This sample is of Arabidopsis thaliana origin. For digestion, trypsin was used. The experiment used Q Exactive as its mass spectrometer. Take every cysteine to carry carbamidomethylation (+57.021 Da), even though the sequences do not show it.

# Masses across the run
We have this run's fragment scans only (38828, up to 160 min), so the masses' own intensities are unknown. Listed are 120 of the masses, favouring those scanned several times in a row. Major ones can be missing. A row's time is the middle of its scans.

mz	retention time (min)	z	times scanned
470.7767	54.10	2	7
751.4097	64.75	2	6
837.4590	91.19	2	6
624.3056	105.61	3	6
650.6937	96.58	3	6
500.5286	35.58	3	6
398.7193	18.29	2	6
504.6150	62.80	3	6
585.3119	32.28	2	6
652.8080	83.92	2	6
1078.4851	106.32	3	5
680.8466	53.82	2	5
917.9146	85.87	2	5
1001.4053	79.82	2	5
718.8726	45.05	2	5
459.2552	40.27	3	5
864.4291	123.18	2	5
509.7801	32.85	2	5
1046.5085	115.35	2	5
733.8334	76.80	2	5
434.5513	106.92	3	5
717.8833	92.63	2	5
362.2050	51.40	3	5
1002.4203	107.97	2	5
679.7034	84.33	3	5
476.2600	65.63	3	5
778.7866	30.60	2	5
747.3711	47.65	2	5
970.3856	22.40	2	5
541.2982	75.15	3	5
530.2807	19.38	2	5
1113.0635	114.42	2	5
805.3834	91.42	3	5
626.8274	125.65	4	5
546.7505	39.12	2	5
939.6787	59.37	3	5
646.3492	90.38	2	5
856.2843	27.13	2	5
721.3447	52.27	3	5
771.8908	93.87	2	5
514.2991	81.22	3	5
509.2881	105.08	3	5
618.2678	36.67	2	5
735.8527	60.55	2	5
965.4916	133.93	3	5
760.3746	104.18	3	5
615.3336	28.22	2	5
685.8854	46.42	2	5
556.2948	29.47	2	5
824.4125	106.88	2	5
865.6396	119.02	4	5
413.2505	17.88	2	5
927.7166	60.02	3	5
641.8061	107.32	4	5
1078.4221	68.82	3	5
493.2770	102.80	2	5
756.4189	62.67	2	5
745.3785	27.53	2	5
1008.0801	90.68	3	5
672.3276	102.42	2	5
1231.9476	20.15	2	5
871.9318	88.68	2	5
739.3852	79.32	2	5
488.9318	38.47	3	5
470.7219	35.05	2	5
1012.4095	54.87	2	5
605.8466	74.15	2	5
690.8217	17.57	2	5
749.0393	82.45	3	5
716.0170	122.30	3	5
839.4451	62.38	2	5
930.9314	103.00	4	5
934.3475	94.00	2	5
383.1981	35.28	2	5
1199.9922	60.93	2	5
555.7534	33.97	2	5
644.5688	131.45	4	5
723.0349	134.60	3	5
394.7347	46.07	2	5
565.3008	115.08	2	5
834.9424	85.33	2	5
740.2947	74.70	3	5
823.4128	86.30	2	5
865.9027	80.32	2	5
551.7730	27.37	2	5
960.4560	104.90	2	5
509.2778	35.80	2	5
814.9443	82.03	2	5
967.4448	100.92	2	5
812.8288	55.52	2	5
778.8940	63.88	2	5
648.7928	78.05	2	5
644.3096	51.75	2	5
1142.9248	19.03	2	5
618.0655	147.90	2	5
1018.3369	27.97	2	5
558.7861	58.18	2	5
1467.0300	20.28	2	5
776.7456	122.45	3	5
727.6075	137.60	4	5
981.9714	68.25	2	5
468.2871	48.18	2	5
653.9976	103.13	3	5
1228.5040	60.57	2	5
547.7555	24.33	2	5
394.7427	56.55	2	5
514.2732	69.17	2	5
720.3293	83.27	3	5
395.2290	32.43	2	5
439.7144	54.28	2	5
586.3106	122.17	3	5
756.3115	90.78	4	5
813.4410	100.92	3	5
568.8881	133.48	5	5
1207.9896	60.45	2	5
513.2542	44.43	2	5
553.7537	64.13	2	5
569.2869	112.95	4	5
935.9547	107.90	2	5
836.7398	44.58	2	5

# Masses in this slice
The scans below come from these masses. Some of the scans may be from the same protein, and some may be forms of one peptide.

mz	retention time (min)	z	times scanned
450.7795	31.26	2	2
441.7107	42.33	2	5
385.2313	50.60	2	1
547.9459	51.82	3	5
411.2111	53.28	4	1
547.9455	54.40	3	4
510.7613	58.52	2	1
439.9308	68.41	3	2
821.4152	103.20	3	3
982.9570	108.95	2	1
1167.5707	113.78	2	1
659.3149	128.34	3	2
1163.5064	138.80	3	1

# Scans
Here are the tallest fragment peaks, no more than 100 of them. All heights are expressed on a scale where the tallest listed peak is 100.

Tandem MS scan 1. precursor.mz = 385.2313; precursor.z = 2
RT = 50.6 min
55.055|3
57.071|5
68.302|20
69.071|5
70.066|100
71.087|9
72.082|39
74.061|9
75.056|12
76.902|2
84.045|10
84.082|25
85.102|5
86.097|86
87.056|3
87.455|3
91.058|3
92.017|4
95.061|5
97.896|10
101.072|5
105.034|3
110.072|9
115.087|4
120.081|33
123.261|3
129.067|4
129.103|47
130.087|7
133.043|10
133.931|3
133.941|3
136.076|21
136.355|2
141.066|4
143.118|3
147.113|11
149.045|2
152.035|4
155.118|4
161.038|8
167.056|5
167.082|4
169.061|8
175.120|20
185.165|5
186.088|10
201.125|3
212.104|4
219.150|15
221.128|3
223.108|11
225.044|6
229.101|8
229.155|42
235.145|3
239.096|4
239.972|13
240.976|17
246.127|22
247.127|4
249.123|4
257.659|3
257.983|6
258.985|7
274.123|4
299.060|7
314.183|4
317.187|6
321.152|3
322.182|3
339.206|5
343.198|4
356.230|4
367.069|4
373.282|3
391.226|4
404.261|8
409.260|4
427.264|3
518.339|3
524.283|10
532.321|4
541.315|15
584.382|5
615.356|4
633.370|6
Interpretation: no confident match

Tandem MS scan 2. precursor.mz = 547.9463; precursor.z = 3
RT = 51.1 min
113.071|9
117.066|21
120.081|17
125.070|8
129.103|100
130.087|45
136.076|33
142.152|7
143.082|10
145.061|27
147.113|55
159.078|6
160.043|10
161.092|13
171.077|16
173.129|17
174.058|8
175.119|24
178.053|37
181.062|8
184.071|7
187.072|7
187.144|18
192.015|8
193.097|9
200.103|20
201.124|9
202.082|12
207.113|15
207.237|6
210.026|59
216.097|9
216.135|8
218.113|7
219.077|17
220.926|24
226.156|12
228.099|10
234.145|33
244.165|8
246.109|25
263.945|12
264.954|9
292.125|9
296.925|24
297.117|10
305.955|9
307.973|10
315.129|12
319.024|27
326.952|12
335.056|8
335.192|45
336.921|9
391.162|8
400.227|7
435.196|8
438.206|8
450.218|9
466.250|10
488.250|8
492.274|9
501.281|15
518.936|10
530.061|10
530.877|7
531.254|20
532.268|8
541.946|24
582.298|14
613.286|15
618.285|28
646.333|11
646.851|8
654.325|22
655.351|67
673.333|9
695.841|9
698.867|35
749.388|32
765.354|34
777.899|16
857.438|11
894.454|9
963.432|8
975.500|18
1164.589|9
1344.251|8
Interpretation: SGTSPKRW[Oxidation]IYDTSK - 55%; alternatively SGTSP[Oxidation]KRWIYDTSK - 20%
These differ only in where the modification sits.
Labelled peaks for the first candidate: 117.07: a(2); 129.10: y(1)-H2O; 130.09: y(1)-NH3; 136.08: immonium Y; 145.06: b(2); 147.11: y(1); 216.14: y(2)-H2O; 218.11: a(3); 228.10: b(3)-H2O; 234.15: y(2); 246.11: b(3); 315.13: b(4)-H2O; 335.19: y(3); 450.22: y(4); 466.25: y(11) 3+; 518.94: y(13) 3+; 541.95: precursor-H2O 3+; 613.29: y(5); 654.33: b(11) 2+; 655.35: y(10) 2+; 695.84: b(12)-H2O 2+; 698.87: y(11) 2+; 749.39: y(12) 2+; 777.90: y(13) 2+

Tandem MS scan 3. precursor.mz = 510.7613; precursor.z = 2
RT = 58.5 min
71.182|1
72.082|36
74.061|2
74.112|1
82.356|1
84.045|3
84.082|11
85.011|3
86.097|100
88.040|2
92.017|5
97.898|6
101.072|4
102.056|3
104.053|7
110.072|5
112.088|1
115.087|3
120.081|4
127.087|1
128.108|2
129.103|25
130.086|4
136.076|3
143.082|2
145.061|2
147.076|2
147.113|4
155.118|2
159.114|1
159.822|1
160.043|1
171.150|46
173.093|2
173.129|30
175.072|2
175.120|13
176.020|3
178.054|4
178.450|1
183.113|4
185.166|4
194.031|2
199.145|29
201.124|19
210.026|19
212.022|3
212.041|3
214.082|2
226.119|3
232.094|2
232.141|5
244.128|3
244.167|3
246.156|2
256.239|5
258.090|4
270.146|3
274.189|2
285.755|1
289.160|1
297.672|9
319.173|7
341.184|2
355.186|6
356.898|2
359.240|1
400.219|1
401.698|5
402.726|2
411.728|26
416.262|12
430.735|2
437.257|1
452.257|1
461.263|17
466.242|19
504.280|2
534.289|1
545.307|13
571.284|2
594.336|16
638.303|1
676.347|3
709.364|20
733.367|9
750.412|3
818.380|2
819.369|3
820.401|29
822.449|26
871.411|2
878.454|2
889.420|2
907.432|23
Interpretation: ISSGMEGIAR - 99%
From: Small ribosomal subunit protein uS3c (rps3, P56798)
Labelled peaks: 84.05: immonium E-H2O; 86.10: immonium L/I; 102.06: immonium E; 104.05: immonium M; 112.09: immonium R-NH3; 173.13: a(2); 175.12: y(1); 183.11: b(2)-H2O; 201.12: b(2); 214.08: internal-SSG-H2O; 232.09: internal-SSG; 246.16: y(2); 270.15: b(3)-H2O; 359.24: y(3); 401.70: y(8)-H2O 2+; 416.26: y(4); 545.31: y(5); 676.35: y(6); 733.37: y(7); 820.40: y(8); 889.42: y(9)-H2O; 907.43: y(9)
Looks chimeric with: VVLDKFSGR (2+, m/z 510.80): 199.15: b(2); 232.14: y(2); 319.17: y(3); 466.24: y(4); 594.34: y(5); 709.36: y(6); 822.45: y(7)

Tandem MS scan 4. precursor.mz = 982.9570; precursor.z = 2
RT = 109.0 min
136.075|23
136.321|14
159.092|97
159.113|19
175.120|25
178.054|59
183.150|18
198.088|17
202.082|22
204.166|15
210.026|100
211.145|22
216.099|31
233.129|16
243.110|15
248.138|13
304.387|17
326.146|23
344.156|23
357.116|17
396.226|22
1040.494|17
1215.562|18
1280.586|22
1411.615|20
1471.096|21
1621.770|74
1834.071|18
Interpretation: NTQPIMNTN[Deamidated]GSYFVYSK - 65%; alternatively NTQPIMN[Deamidated]TNGSYFVYSK - 20%
These differ only in where the modification sits.
Labelled peaks for the first candidate: 136.08: immonium Y; 198.09: b(2)-H2O; 216.10: b(2); 326.15: b(3)-H2O; 344.16: b(3); 1280.59: y(11); 1411.62: y(12); 1621.77: y(14)

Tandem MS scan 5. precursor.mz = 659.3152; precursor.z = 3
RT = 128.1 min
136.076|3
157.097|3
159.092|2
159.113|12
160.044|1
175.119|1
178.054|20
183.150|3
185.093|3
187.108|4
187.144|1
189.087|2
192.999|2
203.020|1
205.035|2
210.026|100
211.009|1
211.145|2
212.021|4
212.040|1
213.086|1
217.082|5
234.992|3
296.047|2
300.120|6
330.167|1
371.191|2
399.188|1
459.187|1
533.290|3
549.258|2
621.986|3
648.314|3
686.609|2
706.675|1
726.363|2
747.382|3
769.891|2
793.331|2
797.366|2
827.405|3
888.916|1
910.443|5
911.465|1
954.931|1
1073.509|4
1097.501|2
Interpretation: SPDVFDNKYYVDLMNR - 99%
From: Peroxidase 12 (PER12, Q96520)
Labelled peaks: 136.08: immonium Y; 157.10: a(2); 175.12: y(1); 185.09: b(2); 300.12: b(3); 371.19: a(4); 399.19: b(4); 533.29: y(4); 648.31: y(5); 747.38: y(6); 910.44: y(7); 1073.51: y(8)

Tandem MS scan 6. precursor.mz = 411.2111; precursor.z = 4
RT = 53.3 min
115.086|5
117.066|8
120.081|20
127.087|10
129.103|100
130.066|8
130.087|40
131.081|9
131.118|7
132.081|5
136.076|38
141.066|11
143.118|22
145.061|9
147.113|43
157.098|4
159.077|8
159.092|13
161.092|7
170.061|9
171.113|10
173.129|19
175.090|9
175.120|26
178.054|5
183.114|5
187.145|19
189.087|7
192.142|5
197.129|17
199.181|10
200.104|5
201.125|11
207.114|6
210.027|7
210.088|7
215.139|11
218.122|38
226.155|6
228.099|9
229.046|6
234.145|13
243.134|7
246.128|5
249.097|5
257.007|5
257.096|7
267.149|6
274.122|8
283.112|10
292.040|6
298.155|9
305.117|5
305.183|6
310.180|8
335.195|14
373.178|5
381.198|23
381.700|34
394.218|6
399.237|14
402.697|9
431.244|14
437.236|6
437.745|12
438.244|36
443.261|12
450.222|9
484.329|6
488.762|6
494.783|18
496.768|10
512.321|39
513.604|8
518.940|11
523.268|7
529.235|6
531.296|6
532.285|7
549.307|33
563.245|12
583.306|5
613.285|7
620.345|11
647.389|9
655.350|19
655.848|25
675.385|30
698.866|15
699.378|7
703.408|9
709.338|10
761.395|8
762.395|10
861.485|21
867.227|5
Interpretation: SGTSPKRW[Oxidation]IYDTSK - 55%; alternatively SGTSP[Oxidation]KRWIYDTSK - 20%
These differ only in where the modification sits.
Labelled peaks for the first candidate: 117.07: a(2); 129.10: y(1)-H2O; 130.09: y(1)-NH3; 136.08: immonium Y; 145.06: b(2); 147.11: y(1); 159.09: y(3)-H2O 2+; 228.10: b(3)-H2O; 234.15: y(2); 335.20: y(3); 437.24: y(10) 3+; 450.22: y(4); 518.94: y(13) 3+; 613.29: y(5); 655.35: y(10) 2+; 655.85: y(10) 2+ isotope; 698.87: y(11) 2+; 709.34: y(6)-NH3

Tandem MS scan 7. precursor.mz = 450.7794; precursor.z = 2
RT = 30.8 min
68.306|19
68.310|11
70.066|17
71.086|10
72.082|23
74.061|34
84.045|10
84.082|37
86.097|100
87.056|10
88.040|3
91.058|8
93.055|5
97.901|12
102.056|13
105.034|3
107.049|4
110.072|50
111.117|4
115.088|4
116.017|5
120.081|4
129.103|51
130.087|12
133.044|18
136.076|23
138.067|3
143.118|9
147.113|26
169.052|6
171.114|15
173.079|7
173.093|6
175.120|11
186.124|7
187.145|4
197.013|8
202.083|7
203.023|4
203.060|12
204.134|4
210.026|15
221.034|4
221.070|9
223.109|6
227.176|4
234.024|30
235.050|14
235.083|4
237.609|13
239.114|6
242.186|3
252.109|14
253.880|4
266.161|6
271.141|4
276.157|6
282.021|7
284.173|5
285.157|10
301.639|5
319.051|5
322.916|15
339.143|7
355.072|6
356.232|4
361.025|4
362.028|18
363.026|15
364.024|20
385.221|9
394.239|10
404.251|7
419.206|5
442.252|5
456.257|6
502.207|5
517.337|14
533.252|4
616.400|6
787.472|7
Interpretation: LGNVIKEK - 99%
From: Probable nucleolar protein 5-2 (NOP5-2, Q9MAB3)
Labelled peaks: 72.08: immonium V; 84.05: immonium E-H2O; 84.08: immonium K-NH3; 86.10: immonium L/I; 87.06: immonium N; 102.06: immonium E; 129.10: y(1)-H2O; 130.09: y(1)-NH3; 143.12: a(2); 147.11: y(1); 171.11: b(2); 271.14: internal-GNV; 276.16: y(2); 285.16: b(3); 394.24: y(7) 2+; 404.25: y(3); 517.34: y(4); 616.40: y(5); 787.47: y(7)

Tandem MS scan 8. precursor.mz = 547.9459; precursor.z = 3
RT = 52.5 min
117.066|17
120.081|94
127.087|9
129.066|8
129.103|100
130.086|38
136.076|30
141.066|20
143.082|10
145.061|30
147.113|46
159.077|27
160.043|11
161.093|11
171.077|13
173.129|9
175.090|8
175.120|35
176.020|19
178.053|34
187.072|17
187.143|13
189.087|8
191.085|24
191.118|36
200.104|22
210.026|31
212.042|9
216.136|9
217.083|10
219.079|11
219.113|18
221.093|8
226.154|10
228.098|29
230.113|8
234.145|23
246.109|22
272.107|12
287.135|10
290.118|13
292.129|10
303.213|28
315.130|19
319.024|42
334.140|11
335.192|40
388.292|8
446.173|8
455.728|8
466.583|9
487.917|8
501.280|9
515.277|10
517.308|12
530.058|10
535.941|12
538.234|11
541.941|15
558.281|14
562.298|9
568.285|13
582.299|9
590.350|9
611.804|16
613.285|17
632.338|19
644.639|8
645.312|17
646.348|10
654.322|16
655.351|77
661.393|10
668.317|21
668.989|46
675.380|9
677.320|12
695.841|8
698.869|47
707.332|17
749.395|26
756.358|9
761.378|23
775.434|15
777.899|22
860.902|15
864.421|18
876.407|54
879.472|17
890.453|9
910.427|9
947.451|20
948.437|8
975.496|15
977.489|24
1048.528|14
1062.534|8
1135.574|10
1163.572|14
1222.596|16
Interpretation: SGTSPKRW[Oxidation]IYDTSK - 60%; alternatively SGTSP[Oxidation]KRWIYDTSK - 15%
These differ only in where the modification sits.
Labelled peaks for the first candidate: 117.07: a(2); 129.10: y(1)-H2O; 130.09: y(1)-NH3; 136.08: immonium Y; 145.06: b(2); 147.11: y(1); 216.14: y(2)-H2O; 228.10: b(3)-H2O; 234.15: y(2); 246.11: b(3); 315.13: b(4)-H2O; 335.19: y(3); 515.28: b(9) 2+; 541.94: precursor-H2O 3+; 558.28: b(6); 613.29: y(5); 645.31: b(11)-H2O 2+; 646.35: y(10)-H2O 2+; 654.32: b(11) 2+; 655.35: y(10) 2+; 695.84: b(12)-H2O 2+; 698.87: y(11) 2+; 749.40: y(12) 2+; 777.90: y(13) 2+; 910.43: y(7)-H2O

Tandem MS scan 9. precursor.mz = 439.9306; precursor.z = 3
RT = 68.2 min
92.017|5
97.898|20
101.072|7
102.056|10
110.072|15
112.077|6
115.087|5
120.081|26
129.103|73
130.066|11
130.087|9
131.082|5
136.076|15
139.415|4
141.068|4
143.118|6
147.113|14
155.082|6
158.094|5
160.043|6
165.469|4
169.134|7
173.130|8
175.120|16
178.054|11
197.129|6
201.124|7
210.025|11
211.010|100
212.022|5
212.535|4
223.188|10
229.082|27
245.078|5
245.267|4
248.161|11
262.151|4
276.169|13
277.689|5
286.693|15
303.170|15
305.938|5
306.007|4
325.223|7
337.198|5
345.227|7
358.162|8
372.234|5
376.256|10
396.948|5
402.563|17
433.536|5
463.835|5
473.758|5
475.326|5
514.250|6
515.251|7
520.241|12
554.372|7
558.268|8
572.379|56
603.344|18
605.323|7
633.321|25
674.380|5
Interpretation: FKDEIIPVKTK - 99%
From: 3-ketoacyl-CoA thiolase 2, peroxisomal (PED1, Q56WD9)
Labelled peaks: 102.06: immonium E; 120.08: immonium F; 129.10: y(1)-H2O; 130.09: y(1)-NH3; 147.11: y(1); 248.16: y(2); 276.17: b(2); 277.69: y(5)-H2O 2+; 286.69: y(5) 2+; 325.22: internal-PVK; 358.16: internal-DEI; 376.26: y(3); 475.33: y(4); 520.24: b(4); 554.37: y(5)-H2O; 572.38: y(5); 633.32: b(5)

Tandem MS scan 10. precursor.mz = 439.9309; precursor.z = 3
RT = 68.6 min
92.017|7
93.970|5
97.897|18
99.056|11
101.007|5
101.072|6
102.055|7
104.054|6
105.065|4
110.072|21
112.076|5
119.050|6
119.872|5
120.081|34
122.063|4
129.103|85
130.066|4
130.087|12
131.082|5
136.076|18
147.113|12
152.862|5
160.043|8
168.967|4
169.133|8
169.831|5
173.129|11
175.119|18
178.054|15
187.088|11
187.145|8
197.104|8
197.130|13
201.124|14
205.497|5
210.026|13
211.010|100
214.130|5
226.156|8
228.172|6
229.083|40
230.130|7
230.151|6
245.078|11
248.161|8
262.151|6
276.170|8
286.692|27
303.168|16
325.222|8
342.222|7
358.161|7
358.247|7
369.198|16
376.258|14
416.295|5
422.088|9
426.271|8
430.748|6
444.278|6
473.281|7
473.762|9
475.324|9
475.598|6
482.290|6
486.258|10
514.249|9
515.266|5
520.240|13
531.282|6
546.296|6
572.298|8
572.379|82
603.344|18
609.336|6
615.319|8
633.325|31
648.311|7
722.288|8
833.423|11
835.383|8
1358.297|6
Same precursor as scan 9 and at about the same time. The peaks in common include scan 9's b(4), b(5), y(1), y(2), y(3), y(4), y(5) and y(5) 2+.
Interpretation: FKDEIIPVKTK - 99%
From: 3-ketoacyl-CoA thiolase 2, peroxisomal (PED1, Q56WD9)
Labelled peaks: 102.06: immonium E; 120.08: immonium F; 129.10: y(1)-H2O; 130.09: y(1)-NH3; 147.11: y(1); 230.15: y(2)-H2O; 248.16: y(2); 276.17: b(2); 286.69: y(5) 2+; 325.22: internal-PVK; 358.16: internal-DEI; 358.25: y(3)-H2O; 376.26: y(3); 426.27: internal-PVKT; 475.32: y(4); 486.26: internal-KDEI; 520.24: b(4); 572.38: y(5); 615.32: b(5)-H2O; 633.33: b(5)

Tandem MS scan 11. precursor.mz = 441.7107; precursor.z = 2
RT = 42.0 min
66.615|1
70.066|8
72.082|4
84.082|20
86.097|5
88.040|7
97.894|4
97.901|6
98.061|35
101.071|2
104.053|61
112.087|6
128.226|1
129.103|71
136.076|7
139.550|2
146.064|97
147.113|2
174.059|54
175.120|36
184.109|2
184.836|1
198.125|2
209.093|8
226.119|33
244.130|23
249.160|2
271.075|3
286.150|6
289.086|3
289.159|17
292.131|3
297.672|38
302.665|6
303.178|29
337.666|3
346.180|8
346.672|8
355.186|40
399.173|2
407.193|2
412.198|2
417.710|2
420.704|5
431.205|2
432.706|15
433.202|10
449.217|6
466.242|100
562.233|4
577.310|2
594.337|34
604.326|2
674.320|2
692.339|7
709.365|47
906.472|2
Interpretation: unknown

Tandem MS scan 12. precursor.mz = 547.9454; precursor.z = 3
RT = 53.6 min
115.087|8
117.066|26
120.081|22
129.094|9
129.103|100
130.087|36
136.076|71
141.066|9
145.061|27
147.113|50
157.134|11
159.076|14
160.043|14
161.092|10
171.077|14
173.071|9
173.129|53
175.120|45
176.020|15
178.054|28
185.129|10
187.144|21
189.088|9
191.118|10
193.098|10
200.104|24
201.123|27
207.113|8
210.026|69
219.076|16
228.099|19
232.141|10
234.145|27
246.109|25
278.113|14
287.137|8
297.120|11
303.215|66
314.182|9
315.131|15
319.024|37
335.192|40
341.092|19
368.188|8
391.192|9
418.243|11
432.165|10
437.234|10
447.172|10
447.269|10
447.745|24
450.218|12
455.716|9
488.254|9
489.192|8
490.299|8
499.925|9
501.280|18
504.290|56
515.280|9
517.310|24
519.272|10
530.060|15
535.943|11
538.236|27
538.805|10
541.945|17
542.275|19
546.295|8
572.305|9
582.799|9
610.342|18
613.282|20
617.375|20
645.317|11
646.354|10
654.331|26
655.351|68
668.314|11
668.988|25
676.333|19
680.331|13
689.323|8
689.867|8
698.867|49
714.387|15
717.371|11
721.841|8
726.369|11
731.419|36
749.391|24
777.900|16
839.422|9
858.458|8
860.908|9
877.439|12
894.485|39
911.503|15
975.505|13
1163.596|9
Interpretation: SGTSPKRW[Oxidation]IYDTSK - 80%; alternatively SGTSP[Oxidation]KRWIYDTSK - 10%
These differ only in where the modification sits.
Labelled peaks for the first candidate: 117.07: a(2); 129.10: y(1)-H2O; 130.09: y(1)-NH3; 136.08: immonium Y; 145.06: b(2); 147.11: y(1); 228.10: b(3)-H2O; 234.15: y(2); 246.11: b(3); 315.13: b(4)-H2O; 335.19: y(3); 450.22: y(4); 455.72: y(7)-H2O 2+; 515.28: b(9) 2+; 541.95: precursor-H2O 3+; 542.28: precursor-NH3 3+; 613.28: y(5); 645.32: b(11)-H2O 2+; 654.33: b(11) 2+; 655.35: y(10) 2+; 689.87: y(11)-H2O 2+; 698.87: y(11) 2+; 714.39: b(7); 726.37: y(6); 749.39: y(12) 2+; 777.90: y(13) 2+

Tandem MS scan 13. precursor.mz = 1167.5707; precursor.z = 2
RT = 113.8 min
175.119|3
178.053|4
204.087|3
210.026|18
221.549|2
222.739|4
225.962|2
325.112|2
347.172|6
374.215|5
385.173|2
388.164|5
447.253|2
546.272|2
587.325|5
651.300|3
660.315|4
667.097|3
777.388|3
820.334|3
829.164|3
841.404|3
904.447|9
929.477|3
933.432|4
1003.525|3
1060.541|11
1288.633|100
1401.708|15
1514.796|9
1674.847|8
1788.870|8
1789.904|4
Interpretation: FAQAQNCLLPMGVTSENVAQR - 99%
From: 3-ketoacyl-CoA thiolase 2, peroxisomal (PED1, Q56WD9)
Labelled peaks: 175.12: y(1); 347.17: b(3); 374.22: y(3); 388.16: internal-NCL; 546.27: b(5); 587.33: y(5); 660.32: b(6); 820.33: b(7); 904.45: y(8); 933.43: b(8); 1003.53: y(9); 1060.54: y(10); 1288.63: y(12); 1401.71: y(13); 1514.80: y(14); 1674.85: y(15); 1788.87: y(16)

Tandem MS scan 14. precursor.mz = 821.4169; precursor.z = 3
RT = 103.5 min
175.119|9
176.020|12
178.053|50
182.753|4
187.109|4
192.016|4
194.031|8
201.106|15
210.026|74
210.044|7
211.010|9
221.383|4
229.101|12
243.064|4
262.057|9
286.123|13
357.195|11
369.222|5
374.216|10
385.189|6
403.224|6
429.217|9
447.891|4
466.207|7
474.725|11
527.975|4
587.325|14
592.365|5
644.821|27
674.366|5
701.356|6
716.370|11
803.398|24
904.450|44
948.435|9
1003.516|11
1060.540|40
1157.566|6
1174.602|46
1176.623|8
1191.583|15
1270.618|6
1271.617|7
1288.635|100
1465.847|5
Against scan 13, this peptide measures about 128.10 Da heavier. Shared peaks include scan 13's y(1), y(3), y(5), y(8), y(9), y(10) and y(12). Shifted by that mass: that scan's b(5) to 674.37 (b(6) here), b(7) to 948.44 (b(8) here).
Interpretation: KFAQAQNCLLPMGVTSENVAQR - 99%
From: 3-ketoacyl-CoA thiolase 2, peroxisomal (PED1, Q56WD9)
Labelled peaks: 175.12: y(1); 201.11: internal-PM-CO; 229.10: internal-PM; 286.12: internal-PMG; 357.20: y(3)-NH3; 374.22: y(3); 385.19: internal-PMGV; 466.21: b(8)-NH3 2+; 474.73: b(8) 2+; 587.33: y(5); 644.82: y(12) 2+; 674.37: b(6); 701.36: y(13) 2+; 716.37: y(6); 803.40: y(7); 904.45: y(8); 948.44: b(8); 1003.52: y(9); 1060.54: y(10); 1157.57: b(10)-NH3; 1174.60: b(10); 1191.58: y(11); 1270.62: y(12)-H2O; 1271.62: y(12)-NH3; 1288.64: y(12)

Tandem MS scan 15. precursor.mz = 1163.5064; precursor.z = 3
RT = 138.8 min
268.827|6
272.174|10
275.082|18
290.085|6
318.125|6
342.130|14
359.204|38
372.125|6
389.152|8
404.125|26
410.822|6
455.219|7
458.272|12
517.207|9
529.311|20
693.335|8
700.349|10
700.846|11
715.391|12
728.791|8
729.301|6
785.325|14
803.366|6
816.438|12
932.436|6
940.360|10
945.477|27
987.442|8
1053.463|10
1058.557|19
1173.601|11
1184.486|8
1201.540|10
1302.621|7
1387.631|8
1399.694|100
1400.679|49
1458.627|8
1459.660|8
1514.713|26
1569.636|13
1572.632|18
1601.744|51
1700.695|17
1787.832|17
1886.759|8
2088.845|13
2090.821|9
Interpretation: NCEIPHEGPFCDLMWSDPEDIETWAVSPR via the M+1 peak - 99%
From: Serine/threonine-protein phosphatase (AT9943_LOCUS11533, A0A7G2EP35) (or a close relative)
Labelled peaks: 272.17: y(2); 275.08: b(2); 318.13: internal-MW; 342.13: internal-DPE; 359.20: y(3); 389.15: internal-CDL; 404.13: b(3); 458.27: y(4); 517.21: b(4); 529.31: y(5); 700.35: y(12) 2+; 700.85: y(12) 2+ isotope; 715.39: y(6); 728.79: b(12) 2+; 785.33: b(13) 2+; 816.44: y(7); 945.48: y(8); 1058.56: y(9); 1173.60: y(10); 1302.62: y(11); 1399.69: y(12); 1514.71: y(13); 1569.64: b(13); 1601.74: y(14); 1700.70: b(14); 1787.83: y(15); 1886.76: b(15); 2088.85: b(17)

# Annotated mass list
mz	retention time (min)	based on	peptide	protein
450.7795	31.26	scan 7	LGNVIKEK	NOP5-2
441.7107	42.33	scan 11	not assigned	-
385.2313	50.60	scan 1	not assigned	-
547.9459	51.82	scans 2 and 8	SGTSPKRW[Oxidation]IYDTSK (uncertain)	-
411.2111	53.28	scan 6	SGTSPKRW[Oxidation]IYDTSK (uncertain)	-
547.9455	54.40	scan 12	SGTSPKRW[Oxidation]IYDTSK (site uncertain)	-
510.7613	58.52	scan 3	ISSGMEGIAR	rps3
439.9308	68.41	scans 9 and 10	FKDEIIPVKTK	PED1
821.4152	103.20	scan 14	KFAQAQNCLLPMGVTSENVAQR	PED1
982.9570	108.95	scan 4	NTQPIMNTN[Deamidated]GSYFVYSK (site uncertain)	-
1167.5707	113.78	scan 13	FAQAQNCLLPMGVTSENVAQR	PED1
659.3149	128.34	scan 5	SPDVFDNKYYVDLMNR	PER12
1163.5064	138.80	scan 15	NCEIPHEGPFCDLMWSDPEDIETWAVSPR via the M+1 peak	Serine/threonine-protein phosphatase (A0A7G2EP35) (or a close relative)

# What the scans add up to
- Scans 9, 10, 13 and 14: 3 peptides of 3-ketoacyl-CoA thiolase 2, peroxisomal (PED1, Q56WD9). These scans cover residues 185-206 and 234-244 of its 462 residues.